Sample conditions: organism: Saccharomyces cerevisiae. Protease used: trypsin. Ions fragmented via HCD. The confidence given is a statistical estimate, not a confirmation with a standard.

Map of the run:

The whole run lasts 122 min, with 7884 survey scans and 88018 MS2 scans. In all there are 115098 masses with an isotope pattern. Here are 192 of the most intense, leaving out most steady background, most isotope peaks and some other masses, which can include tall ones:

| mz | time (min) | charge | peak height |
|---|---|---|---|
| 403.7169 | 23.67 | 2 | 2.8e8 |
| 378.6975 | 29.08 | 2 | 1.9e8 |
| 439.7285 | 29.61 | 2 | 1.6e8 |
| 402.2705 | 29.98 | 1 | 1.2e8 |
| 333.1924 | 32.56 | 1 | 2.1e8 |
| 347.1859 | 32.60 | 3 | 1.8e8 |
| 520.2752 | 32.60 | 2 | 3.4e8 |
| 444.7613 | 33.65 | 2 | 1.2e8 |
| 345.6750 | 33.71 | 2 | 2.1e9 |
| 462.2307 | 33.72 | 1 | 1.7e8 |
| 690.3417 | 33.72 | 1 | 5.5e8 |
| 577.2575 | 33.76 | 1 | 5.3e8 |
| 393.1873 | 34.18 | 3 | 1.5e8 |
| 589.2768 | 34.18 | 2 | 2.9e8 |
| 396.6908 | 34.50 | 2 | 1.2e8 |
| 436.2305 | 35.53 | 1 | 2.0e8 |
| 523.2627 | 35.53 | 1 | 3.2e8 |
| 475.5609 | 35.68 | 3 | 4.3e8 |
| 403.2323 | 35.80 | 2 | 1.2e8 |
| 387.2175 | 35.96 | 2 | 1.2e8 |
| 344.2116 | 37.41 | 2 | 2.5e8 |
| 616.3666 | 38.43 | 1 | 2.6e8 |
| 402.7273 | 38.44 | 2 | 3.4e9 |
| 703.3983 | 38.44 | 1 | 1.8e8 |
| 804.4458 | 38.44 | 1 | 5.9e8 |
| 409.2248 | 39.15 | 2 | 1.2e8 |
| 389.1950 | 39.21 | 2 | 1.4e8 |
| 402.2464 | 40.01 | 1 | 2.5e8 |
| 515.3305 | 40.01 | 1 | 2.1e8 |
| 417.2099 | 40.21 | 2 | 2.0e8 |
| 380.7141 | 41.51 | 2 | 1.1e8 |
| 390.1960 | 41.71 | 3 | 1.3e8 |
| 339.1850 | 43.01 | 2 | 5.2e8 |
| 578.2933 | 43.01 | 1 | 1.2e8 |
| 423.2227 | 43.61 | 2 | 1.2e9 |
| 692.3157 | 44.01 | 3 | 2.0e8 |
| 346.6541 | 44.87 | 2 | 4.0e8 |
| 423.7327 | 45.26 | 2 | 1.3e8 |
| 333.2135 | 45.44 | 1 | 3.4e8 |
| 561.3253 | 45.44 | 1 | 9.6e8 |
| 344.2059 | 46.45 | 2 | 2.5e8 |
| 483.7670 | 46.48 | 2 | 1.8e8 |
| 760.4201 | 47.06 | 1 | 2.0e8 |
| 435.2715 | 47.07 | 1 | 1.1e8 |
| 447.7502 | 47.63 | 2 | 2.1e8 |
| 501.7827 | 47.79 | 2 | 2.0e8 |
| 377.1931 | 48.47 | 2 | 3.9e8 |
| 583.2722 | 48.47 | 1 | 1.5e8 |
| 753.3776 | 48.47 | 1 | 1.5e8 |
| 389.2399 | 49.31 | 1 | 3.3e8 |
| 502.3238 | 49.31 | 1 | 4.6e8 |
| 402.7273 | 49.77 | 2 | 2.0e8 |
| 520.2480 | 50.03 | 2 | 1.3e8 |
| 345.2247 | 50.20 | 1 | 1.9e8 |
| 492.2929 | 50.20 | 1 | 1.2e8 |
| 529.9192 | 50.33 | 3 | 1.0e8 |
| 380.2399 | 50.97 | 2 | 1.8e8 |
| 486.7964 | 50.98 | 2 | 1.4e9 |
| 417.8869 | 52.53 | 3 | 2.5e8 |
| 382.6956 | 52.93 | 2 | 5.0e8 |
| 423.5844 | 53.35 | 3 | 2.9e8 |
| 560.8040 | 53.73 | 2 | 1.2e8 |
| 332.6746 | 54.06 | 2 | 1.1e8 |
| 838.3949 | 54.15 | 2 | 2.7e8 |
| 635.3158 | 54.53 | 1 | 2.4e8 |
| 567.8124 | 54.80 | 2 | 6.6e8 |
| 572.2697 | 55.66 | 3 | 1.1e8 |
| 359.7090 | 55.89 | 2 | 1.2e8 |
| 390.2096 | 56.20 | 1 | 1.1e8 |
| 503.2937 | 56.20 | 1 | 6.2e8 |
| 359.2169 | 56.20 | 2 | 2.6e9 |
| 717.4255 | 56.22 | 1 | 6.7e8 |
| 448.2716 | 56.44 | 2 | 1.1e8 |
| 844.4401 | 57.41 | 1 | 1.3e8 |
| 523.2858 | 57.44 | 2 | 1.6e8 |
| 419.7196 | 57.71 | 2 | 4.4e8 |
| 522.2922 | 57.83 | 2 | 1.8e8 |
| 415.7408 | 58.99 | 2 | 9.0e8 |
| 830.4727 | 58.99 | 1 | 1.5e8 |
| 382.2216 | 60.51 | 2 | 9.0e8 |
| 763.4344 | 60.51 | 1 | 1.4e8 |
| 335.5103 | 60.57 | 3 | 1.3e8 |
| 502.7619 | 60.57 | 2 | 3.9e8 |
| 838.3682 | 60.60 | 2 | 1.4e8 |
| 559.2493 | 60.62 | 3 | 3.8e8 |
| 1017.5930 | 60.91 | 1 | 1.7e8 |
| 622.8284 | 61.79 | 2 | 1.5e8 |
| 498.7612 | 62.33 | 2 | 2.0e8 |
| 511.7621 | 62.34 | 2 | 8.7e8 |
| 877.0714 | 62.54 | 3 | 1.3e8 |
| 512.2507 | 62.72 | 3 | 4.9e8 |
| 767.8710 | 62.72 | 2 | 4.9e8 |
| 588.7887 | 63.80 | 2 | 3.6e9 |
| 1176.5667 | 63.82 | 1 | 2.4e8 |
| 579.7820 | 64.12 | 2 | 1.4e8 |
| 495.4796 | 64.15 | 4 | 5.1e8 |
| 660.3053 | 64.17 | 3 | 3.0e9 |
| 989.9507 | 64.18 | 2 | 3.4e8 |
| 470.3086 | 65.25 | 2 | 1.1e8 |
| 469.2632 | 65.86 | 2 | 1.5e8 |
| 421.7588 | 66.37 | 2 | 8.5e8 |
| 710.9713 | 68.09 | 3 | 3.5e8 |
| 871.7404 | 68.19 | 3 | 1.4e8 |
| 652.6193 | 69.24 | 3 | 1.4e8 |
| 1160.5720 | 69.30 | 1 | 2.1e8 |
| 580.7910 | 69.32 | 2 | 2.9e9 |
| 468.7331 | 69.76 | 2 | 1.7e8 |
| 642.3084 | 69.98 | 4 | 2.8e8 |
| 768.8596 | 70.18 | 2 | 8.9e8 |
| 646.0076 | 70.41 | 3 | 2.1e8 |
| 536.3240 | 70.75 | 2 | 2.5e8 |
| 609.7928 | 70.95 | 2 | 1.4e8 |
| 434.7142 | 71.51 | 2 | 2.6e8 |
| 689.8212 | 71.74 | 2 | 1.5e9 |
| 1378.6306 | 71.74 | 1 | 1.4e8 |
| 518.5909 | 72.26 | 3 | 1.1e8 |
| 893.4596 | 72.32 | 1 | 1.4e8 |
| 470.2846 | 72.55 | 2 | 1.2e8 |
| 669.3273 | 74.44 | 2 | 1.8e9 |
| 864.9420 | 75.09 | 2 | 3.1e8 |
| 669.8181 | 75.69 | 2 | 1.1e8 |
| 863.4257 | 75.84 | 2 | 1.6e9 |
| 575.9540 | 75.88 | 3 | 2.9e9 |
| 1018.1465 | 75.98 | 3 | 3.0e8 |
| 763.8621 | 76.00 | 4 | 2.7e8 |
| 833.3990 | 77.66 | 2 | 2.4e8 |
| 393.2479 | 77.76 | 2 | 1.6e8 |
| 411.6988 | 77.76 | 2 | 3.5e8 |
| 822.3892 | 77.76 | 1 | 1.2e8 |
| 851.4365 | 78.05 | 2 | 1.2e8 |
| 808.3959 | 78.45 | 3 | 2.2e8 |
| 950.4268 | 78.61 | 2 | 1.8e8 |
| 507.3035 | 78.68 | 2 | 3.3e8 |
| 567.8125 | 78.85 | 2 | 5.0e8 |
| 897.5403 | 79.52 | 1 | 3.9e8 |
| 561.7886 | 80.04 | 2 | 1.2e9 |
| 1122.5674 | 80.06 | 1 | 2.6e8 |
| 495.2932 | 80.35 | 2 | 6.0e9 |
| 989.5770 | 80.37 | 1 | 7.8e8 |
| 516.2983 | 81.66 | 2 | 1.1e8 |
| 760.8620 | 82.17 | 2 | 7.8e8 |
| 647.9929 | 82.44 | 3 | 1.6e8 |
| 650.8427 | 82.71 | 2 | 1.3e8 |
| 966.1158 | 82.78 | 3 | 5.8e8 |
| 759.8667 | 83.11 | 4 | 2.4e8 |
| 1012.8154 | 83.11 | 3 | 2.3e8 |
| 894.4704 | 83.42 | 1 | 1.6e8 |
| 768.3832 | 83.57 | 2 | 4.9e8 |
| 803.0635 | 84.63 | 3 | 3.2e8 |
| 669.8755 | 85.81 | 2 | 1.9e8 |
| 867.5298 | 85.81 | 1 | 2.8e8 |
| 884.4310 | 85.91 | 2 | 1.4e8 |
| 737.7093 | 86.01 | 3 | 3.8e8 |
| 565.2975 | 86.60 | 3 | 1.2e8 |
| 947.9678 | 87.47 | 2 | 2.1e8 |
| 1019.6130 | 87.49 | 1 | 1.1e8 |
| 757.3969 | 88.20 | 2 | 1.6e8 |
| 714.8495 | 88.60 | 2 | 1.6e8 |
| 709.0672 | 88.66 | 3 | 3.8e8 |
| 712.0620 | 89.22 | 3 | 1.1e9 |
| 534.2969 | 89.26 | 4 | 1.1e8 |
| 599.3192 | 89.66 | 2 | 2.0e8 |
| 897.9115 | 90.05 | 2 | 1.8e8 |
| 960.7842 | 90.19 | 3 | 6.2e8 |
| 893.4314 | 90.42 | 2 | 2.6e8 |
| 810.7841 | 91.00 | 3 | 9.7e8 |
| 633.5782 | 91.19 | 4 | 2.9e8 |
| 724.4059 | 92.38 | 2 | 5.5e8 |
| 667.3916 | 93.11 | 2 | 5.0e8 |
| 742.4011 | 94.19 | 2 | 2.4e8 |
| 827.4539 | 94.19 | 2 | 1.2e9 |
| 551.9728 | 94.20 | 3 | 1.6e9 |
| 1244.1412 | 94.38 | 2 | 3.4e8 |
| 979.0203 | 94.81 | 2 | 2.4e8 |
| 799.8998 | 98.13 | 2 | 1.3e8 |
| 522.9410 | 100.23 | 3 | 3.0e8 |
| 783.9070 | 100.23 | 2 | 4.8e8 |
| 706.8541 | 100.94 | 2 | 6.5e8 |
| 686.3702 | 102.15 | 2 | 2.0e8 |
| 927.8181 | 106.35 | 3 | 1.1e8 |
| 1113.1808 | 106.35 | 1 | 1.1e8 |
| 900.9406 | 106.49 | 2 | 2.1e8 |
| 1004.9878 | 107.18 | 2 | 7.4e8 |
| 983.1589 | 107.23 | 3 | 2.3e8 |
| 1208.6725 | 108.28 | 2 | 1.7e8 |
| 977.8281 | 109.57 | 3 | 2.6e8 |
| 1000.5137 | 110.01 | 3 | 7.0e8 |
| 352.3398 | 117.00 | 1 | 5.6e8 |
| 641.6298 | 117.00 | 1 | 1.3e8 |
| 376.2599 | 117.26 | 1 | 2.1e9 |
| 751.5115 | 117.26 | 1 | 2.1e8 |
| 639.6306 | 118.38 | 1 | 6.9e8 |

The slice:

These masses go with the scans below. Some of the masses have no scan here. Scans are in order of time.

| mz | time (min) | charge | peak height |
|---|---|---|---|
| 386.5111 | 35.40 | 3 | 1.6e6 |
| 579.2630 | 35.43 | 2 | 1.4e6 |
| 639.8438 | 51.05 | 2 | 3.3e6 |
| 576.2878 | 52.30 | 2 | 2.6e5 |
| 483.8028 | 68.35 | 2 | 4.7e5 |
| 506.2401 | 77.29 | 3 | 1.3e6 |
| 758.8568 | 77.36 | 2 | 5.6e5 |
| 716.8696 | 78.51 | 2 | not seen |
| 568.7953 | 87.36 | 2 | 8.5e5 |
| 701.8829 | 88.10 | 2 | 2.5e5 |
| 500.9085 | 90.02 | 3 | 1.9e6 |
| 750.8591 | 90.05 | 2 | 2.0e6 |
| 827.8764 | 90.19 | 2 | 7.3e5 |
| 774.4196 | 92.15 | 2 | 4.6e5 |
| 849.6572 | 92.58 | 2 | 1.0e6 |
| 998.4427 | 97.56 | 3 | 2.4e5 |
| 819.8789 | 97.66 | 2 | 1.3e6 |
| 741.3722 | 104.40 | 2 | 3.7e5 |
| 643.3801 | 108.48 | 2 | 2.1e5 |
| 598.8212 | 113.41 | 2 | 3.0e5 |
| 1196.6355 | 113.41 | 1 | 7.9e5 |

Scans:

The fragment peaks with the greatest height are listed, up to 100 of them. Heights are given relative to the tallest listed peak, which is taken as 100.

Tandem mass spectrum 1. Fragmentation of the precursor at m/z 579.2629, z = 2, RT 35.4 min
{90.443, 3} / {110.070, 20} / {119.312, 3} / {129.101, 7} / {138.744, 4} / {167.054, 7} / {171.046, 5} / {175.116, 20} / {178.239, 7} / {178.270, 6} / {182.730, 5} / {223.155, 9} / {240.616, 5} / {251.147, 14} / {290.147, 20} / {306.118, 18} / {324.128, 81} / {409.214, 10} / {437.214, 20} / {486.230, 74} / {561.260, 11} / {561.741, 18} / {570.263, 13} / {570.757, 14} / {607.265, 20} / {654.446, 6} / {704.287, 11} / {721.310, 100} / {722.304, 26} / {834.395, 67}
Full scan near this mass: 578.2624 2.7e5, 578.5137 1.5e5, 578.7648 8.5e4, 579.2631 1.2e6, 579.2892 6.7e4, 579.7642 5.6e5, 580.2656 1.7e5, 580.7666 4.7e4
Marked peaks: y6 (721.310); b3 (324.128); y8 2+ (486.230); y7 (834.395); b7-NH3 (722.304); y5 (607.265); y2 (290.147); b4 (437.214); y1 (175.116); H immonium (110.070); b3-H2O (306.118); prec-NH3 2+ (570.757); prec-H2O 2+ (570.263); y6-NH3 (704.287)
Candidate sequences:
#1 GEHINSTEDR - confident, 99%

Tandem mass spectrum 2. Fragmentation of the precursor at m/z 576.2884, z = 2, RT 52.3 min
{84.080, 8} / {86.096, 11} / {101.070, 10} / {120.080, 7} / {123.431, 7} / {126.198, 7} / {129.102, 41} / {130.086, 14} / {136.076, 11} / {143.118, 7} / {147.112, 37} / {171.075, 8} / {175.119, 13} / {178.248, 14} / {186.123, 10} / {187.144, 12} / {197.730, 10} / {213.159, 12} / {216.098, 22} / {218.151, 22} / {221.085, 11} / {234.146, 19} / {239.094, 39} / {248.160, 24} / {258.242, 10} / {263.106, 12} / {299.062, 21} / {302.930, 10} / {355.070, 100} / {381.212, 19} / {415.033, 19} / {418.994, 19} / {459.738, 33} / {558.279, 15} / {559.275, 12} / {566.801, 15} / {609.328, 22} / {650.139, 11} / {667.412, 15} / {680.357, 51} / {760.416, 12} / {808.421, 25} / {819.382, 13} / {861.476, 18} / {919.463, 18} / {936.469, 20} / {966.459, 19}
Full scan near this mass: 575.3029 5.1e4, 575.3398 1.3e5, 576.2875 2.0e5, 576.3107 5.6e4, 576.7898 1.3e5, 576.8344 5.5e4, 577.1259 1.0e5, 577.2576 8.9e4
Marked peaks: y6 (680.357); y1-H2O (129.102); y1 (147.112); y8-H2O 2+ (459.738); y7 (808.421); y5 (609.328); y2 (218.151); b2 (216.098); y8 (936.469); y3 (381.212); y8-NH3 (919.463); y1-NH3 (130.086); Y immonium (136.076); L/I immonium (86.096); Q immonium (101.070); K-NH3 immonium (84.080)
Candidate sequences:
#1 TNQQADLYAK - confident, 99%

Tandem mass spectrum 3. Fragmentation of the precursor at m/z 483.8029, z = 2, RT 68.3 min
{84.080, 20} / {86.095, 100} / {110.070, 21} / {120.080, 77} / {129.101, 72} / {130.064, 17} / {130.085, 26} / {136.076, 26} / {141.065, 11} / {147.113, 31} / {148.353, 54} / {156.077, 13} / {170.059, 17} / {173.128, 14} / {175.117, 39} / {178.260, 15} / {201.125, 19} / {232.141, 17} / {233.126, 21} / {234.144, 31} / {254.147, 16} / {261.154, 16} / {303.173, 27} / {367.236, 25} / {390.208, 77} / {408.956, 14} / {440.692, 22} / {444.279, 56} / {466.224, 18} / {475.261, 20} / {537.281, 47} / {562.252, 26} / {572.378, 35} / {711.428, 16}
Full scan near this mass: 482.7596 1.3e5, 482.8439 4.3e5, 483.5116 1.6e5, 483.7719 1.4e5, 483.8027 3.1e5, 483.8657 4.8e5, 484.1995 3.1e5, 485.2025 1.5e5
Marked peaks: no ion series assigned
Candidate sequences: no reliable match

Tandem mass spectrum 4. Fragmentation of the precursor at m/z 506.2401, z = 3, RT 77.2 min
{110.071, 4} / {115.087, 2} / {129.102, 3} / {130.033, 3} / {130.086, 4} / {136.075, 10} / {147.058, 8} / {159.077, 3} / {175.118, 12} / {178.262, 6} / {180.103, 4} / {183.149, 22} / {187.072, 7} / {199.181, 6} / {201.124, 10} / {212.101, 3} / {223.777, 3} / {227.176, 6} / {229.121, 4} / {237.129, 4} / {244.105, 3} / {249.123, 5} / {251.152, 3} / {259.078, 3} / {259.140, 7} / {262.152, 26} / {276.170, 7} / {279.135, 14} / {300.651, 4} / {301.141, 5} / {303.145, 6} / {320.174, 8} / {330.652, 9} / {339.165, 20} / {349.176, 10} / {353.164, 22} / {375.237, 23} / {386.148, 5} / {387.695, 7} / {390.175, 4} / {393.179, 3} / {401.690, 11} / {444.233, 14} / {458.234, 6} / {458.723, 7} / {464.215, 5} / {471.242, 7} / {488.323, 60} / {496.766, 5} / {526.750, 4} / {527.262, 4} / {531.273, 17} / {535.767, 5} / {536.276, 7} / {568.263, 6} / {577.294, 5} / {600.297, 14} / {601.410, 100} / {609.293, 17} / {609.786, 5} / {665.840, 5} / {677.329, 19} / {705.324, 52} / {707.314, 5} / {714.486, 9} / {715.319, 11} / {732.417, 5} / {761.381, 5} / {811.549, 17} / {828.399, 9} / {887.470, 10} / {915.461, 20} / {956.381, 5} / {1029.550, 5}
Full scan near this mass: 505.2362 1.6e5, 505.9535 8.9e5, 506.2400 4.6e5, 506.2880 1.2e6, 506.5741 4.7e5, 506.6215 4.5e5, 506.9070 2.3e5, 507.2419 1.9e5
Marked peaks: y2 (262.152); y10 2+ (609.293); y1 (175.118); y6 (715.319); y7 (828.399); y8 2+ (471.242); b2 (187.072); y4 (464.215); y5 2+ (301.141); y9 2+ (535.767); y9-H2O 2+ (526.750); H immonium (110.071); b9 2+ (527.262); a2 (159.077)
Candidate sequences:
#1 ADIM[Oxidation]ELLNHSDSR - confident, 99%

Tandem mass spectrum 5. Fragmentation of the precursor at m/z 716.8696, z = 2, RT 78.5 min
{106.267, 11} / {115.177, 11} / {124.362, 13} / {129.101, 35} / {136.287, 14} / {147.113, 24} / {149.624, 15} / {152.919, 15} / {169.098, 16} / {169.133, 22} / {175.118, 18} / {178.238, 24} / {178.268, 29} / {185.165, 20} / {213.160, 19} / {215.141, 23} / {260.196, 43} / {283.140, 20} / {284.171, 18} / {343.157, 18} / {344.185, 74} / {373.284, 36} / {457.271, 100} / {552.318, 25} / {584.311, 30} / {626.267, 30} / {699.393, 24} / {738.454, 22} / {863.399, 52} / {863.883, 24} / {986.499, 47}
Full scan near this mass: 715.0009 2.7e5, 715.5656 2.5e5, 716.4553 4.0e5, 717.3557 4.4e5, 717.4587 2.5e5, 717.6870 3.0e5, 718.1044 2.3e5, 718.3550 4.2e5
Marked peaks: no ion series assigned
Candidate sequences: unidentified

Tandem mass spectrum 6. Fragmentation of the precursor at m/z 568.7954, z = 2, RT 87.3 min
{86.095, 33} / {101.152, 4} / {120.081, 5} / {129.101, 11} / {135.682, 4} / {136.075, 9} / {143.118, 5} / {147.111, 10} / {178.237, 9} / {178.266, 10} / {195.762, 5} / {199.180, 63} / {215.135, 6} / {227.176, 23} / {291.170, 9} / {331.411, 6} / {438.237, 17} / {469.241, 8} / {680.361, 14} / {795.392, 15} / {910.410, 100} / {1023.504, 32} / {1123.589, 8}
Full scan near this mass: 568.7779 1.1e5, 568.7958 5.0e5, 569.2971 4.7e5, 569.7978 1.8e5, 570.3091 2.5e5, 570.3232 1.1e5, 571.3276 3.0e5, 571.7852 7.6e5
Marked peaks: y8 (910.410); a2 (199.180); L/I immonium (86.095); y9 (1023.504); b2 (227.176); y4 (438.237); y7 (795.392); y6 (680.361); y1-H2O (129.101); y1 (147.111); y3 (291.170); F immonium (120.081)
Candidate sequences:
#1 LLDDLEFGSK - confident, 99%

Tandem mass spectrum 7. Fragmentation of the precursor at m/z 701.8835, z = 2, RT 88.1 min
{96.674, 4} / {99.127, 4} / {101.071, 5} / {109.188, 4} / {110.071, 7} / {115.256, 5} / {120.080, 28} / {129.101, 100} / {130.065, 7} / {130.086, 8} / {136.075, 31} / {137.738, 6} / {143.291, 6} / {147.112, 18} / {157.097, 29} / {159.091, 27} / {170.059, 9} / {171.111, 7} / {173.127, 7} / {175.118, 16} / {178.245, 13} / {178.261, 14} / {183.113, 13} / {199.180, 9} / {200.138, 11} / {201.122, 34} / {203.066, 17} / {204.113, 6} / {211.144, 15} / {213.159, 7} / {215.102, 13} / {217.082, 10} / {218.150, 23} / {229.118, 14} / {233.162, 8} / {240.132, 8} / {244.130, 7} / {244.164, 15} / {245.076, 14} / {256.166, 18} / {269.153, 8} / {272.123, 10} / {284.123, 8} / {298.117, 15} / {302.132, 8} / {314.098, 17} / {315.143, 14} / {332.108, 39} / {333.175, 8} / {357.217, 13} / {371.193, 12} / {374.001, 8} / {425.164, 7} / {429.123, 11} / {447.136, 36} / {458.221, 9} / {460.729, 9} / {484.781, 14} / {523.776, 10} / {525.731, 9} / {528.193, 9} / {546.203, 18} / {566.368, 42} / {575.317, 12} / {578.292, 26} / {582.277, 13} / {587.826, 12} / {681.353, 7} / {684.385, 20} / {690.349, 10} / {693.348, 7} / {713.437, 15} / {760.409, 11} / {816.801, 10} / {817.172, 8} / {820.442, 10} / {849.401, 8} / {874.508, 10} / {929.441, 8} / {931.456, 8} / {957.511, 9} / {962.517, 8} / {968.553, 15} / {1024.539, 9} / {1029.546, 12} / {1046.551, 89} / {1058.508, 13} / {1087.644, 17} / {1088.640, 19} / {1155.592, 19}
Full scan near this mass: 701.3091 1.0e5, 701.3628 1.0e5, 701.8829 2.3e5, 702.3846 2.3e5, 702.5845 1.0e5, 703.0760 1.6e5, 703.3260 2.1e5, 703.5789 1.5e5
Marked peaks: y1-H2O (129.101); y9 (1046.551); a2 (201.122); F immonium (120.080); y2 (218.150); y1 (147.112); b2 (229.118); b3 (357.217); y10 2+ (587.826); y2-H2O (200.138); y9 2+ (523.776); y7 (820.442); b8 (957.511); y3 (333.175); y1-NH3 (130.086)
Candidate sequences:
#1 DLKPENFLIDAK - confident, 99%

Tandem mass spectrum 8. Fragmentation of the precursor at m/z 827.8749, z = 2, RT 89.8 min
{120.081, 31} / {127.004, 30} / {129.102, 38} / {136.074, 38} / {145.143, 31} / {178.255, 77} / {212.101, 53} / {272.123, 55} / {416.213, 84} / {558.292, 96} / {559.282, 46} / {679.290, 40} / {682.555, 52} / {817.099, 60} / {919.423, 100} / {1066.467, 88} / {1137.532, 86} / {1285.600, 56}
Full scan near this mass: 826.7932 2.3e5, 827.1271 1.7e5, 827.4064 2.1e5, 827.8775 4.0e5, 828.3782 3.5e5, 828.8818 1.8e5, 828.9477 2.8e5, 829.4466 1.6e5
Marked peaks: y9 (919.423); y10 (1066.467); y11 (1137.532); y4 (416.213); b3 (272.123); y1-H2O (129.102); F immonium (120.081)
Candidate sequences:
#1 EAAVM[Oxidation]AFGSIMDGPDK - fairly confident, 90%

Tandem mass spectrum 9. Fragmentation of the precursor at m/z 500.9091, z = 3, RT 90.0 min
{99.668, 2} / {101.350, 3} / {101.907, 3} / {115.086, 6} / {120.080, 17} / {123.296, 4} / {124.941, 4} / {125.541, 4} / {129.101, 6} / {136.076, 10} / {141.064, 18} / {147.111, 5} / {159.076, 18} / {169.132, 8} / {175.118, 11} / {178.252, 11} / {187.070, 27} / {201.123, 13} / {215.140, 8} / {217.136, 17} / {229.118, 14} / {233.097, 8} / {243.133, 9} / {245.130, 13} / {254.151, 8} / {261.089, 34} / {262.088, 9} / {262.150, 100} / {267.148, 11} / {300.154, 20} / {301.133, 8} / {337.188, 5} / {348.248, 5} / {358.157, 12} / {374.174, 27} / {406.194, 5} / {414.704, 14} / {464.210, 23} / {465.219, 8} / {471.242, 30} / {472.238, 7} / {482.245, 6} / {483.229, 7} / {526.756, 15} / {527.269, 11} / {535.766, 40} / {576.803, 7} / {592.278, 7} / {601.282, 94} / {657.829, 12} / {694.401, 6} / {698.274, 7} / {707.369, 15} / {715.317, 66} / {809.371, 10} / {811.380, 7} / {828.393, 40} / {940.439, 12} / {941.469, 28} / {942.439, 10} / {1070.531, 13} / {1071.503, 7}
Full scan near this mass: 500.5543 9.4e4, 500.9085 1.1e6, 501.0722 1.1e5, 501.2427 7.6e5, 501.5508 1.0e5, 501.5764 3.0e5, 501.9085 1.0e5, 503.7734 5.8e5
Against scan 4, the neutral mass is about 15.99 Da lighter. Shared peaks include that scan's y1, y2, y4, y5 2+, y6, y7, y8 2+ and y9 2+. Moved by the same mass, divided by the ion's charge: scan 4's y10 2+ to 601.282.
Marked peaks: y2 (262.150); y10 2+ (601.282); y6 (715.317); y9 2+ (535.766); y7 (828.393); internal-ME (261.089); y8 2+ (471.242); y8 (941.469); b2 (187.070); internal-IME (374.174); y4 (464.210); b3 (300.154); a2 (159.076); internal-IM-CO (217.136); y9-H2O 2+ (526.756); internal-DI (229.118); y7 2+ (414.704); internal-DI-CO (201.123); internal-IM (245.130); y9 (1070.531); y6 2+ (358.157); y11 2+ (657.829); y1 (175.118); internal-EL (243.133); y5 2+ (301.133); internal-EL-CO (215.140); internal-ME-CO (233.097); y6-NH3 (698.274); y10-H2O 2+ (592.278); y7-NH3 (811.380); y7-NH3 2+ (406.194)
Candidate sequences:
#1 ADIMELLNHSDSR - confident, 99%

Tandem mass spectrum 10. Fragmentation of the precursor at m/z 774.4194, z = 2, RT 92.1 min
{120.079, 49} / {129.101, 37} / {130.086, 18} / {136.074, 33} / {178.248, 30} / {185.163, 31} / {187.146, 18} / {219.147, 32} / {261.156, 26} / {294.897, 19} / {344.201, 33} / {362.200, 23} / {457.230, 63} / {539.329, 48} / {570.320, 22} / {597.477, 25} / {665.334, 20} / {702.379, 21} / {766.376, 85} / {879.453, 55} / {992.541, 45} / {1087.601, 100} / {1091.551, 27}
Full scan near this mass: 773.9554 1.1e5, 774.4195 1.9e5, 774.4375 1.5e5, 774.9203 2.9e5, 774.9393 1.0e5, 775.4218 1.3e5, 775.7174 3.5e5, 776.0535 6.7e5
Marked peaks: y7 (766.376); b4 (457.230); y8 (879.453); y9 (992.541); y1-H2O (129.101); Y immonium (136.074); a2 (185.163); y1-NH3 (130.086)
Candidate sequences:
#1 VIDEVLLGYEQAAK - fairly confident, 90%

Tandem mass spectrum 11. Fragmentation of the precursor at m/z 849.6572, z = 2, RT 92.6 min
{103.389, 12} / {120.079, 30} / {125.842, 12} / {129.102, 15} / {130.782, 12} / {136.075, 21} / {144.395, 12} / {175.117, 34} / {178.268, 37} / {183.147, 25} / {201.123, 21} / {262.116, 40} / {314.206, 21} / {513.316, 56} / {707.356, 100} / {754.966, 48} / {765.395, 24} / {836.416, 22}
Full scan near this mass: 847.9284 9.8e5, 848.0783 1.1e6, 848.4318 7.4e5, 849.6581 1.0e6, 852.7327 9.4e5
Marked peaks: no ion series assigned
Candidate sequences: not identified

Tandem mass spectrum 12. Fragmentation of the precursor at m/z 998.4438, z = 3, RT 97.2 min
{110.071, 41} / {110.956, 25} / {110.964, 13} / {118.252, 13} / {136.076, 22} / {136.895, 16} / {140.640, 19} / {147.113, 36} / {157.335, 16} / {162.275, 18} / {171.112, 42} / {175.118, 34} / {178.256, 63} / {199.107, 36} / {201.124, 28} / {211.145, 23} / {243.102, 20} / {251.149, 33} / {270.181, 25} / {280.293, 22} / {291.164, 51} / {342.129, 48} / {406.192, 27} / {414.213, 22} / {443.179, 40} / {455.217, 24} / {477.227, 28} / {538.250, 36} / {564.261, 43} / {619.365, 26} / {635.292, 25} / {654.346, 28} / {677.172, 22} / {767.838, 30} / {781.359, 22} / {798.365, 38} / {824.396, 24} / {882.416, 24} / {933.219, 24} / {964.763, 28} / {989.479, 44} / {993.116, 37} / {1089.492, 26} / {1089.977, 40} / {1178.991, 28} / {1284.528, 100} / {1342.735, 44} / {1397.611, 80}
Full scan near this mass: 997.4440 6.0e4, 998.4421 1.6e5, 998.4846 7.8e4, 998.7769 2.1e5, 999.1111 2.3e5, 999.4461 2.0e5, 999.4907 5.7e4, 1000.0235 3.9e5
Marked peaks: y13 (1284.528); y14 (1397.611); y3 (291.164); internal-PED (342.129); y6 (564.261); a2 (171.112); H immonium (110.071); b4 (443.179); b19-NH3 2+ (1089.977); y8 (798.365); y1 (147.113); b2 (199.107); b5-H2O (538.250); internal-LH (251.149); y15 2+ (767.838); y26 3+ (964.763); y5 (477.227); y4 (406.192); y20 2+ (1089.492); y7 (635.292); y16 2+ (824.396); internal-LNW (414.213); Y immonium (136.076)
Candidate sequences:
#1 TPEDLM[Oxidation]LNWDDLHLGNDAEYASADGSK - confident, 99%

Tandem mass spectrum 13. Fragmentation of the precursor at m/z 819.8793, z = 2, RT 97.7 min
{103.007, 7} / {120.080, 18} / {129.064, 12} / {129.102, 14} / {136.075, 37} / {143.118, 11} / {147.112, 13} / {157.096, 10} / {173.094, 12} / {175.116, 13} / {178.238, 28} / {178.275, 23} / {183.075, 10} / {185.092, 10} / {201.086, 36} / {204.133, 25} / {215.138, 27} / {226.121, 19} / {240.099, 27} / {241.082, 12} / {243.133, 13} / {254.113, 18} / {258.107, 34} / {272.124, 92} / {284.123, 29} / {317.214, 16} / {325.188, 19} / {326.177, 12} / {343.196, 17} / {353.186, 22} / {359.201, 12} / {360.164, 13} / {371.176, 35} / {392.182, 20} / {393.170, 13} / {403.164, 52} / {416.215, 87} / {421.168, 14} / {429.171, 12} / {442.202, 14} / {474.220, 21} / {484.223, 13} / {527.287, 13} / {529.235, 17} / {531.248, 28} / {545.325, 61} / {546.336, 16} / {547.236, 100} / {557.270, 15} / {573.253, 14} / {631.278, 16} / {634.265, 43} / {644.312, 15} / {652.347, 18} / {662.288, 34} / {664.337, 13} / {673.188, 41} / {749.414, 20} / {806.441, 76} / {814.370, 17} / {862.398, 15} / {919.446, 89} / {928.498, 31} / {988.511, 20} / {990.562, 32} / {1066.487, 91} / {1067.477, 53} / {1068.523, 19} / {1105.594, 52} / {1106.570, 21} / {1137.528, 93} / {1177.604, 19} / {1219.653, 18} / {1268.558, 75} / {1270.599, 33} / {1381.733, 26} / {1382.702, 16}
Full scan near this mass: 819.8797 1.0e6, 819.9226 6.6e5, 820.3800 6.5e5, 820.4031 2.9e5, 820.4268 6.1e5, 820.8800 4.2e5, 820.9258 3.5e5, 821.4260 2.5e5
Relative to scan 8, the neutral mass is about 15.99 Da lighter. The peaks in common include scan 8's b3, y4, y10 and y11.
Marked peaks: y11 (1137.528); b3 (272.124); y10 (1066.487); y4 (416.215); y12 (1268.558); b2 (201.086); y6 (662.288); y5 (531.248); b4-H2O (353.186); b3-H2O (254.113); F immonium (120.080); y8 (862.398); y1-H2O (129.102); b5-H2O (484.223); y1 (147.112); a2 (173.094); b2-H2O (183.075)
Candidate sequences:
#1 EAAVMAFGSIMDGPDK - confident, 99%
Probably co-isolated: EQYLDAIGGFPTSLK, charge 2, m/z 819.92; its peaks: b2 (258.107); y5 (545.325); y8 (806.441); y10 (990.562); y11 (1105.594); y13 (1381.733)

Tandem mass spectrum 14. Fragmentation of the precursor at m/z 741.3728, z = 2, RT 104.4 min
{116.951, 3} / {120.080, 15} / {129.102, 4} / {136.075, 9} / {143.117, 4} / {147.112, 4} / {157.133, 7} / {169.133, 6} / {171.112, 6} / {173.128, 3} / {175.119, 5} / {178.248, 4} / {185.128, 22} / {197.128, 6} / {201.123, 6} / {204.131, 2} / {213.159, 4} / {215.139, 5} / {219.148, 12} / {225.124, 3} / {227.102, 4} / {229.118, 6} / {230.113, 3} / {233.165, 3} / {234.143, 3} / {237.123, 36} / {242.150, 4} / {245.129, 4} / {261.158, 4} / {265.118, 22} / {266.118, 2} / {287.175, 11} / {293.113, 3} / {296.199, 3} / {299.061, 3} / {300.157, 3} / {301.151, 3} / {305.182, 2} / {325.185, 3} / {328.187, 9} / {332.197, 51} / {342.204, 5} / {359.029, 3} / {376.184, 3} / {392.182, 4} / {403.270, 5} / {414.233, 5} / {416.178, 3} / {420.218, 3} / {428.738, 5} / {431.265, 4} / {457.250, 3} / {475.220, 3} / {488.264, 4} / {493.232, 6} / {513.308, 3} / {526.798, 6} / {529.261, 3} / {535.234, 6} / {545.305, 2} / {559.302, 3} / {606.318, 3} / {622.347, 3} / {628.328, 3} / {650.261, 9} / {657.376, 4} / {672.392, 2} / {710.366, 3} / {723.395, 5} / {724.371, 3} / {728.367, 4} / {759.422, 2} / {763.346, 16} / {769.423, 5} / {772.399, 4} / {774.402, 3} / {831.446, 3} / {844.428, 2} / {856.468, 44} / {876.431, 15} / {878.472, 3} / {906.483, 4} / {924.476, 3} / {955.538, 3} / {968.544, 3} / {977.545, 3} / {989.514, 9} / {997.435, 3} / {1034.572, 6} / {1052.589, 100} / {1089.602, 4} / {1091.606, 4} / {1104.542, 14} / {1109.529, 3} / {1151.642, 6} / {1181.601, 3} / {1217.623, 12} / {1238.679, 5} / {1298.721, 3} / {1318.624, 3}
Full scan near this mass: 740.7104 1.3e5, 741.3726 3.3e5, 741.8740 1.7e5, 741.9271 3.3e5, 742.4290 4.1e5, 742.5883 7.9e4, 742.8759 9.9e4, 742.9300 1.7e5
Marked peaks: a2 (237.123); b2 (265.118); y7 (763.346); y8 (876.431); y10 (1104.542); y11 (1217.623); y3-H2O (287.175); Y immonium (136.075); y6 (650.261); y9 (989.514); b4 (493.232); y5 (535.234); internal-LDL (342.204); internal-YLD (392.182); y1-H2O (129.102); y1 (147.112); b5 (606.318); y2 (234.143); b4-H2O (475.220); y3 (305.182)
Candidate sequences:
#1 TYLDLLLDDDASK - confident, 99%

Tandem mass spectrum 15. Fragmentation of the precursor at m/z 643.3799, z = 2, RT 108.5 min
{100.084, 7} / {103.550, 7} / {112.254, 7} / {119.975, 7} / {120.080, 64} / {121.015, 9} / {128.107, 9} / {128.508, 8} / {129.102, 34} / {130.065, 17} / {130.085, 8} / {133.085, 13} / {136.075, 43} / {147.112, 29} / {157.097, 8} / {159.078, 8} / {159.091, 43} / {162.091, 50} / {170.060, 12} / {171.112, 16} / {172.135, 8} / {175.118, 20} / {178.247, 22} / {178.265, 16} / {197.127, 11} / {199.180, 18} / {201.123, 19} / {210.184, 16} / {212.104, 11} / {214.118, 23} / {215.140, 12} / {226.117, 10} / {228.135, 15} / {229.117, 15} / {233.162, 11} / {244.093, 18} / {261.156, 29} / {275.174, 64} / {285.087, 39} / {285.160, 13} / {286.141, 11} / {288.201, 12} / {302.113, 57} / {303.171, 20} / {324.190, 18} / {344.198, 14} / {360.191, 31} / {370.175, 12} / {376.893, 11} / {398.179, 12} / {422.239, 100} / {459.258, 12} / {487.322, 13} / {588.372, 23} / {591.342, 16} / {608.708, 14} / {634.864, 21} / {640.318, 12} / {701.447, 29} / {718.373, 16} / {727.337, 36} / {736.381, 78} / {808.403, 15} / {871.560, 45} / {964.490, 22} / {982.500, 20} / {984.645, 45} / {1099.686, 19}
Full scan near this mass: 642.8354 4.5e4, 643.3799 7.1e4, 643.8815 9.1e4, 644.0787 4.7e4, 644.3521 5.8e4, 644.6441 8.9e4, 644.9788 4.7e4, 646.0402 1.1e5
Marked peaks: b2 (302.113); y8 (871.560); y9 (984.645); W immonium (159.091); y1-H2O (129.102); y2 (261.156); y6 (701.447); y1 (147.112); y5 (588.372); prec-NH3 2+ (634.864); y10 (1099.686); y4 (487.322); internal-DLG (286.141); y1-NH3 (130.085)
Candidate sequences:
#1 WDLGLLTLINK - confident, 99%

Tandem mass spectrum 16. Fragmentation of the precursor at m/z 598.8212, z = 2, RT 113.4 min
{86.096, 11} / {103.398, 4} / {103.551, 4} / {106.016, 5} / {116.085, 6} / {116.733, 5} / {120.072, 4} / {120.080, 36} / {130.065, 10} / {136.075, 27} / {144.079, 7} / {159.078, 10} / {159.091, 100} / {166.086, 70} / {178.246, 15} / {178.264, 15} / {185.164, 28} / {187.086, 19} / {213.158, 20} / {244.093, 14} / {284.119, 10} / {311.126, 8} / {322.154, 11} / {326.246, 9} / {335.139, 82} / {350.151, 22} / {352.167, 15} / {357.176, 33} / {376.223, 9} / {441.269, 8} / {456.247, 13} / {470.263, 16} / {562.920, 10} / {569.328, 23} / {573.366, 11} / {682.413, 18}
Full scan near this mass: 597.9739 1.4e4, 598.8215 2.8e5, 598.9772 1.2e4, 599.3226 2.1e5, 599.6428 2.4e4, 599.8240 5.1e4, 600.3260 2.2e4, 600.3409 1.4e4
Marked peaks: W immonium (159.091); y1 (166.086); F immonium (120.080); internal-LDQ (357.176); a2 (185.164); Y immonium (136.075); b5 (569.328); internal-YW (350.151); b2 (213.158); b6 (682.413); internal-LLDQ (470.263); y2 (352.167); internal-DQ (244.093); internal-YW-CO (322.154); L/I immonium (86.096); b3 (326.246); b4 (441.269)
Candidate sequences:
#1 VLLDQIYWF - confident, 99%

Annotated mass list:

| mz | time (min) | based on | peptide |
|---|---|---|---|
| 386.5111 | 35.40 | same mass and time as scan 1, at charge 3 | GEHINSTEDR |
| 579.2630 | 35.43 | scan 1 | GEHINSTEDR |
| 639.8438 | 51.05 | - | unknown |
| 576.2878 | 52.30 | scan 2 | TNQQADLYAK |
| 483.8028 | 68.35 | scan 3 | unknown |
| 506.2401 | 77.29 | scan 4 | ADIM[Oxidation]ELLNHSDSR |
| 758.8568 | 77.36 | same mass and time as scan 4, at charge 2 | ADIM[Oxidation]ELLNHSDSR |
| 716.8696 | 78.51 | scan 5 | unknown |
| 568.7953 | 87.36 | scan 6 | LLDDLEFGSK |
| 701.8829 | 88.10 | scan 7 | DLKPENFLIDAK |
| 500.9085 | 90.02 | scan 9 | ADIMELLNHSDSR |
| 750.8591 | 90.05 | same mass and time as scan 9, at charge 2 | ADIMELLNHSDSR |
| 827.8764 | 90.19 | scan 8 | EAAVM[Oxidation]AFGSIMDGPDK |
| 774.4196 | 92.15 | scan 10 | VIDEVLLGYEQAAK |
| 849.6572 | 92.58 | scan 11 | unknown |
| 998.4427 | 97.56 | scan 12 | TPEDLM[Oxidation]LNWDDLHLGNDAEYASADGSK |
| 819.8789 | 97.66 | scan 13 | EAAVMAFGSIMDGPDK |
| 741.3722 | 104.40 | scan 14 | TYLDLLLDDDASK |
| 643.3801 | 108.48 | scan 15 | WDLGLLTLINK |
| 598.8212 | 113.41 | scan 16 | VLLDQIYWF |
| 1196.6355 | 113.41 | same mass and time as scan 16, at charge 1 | VLLDQIYWF |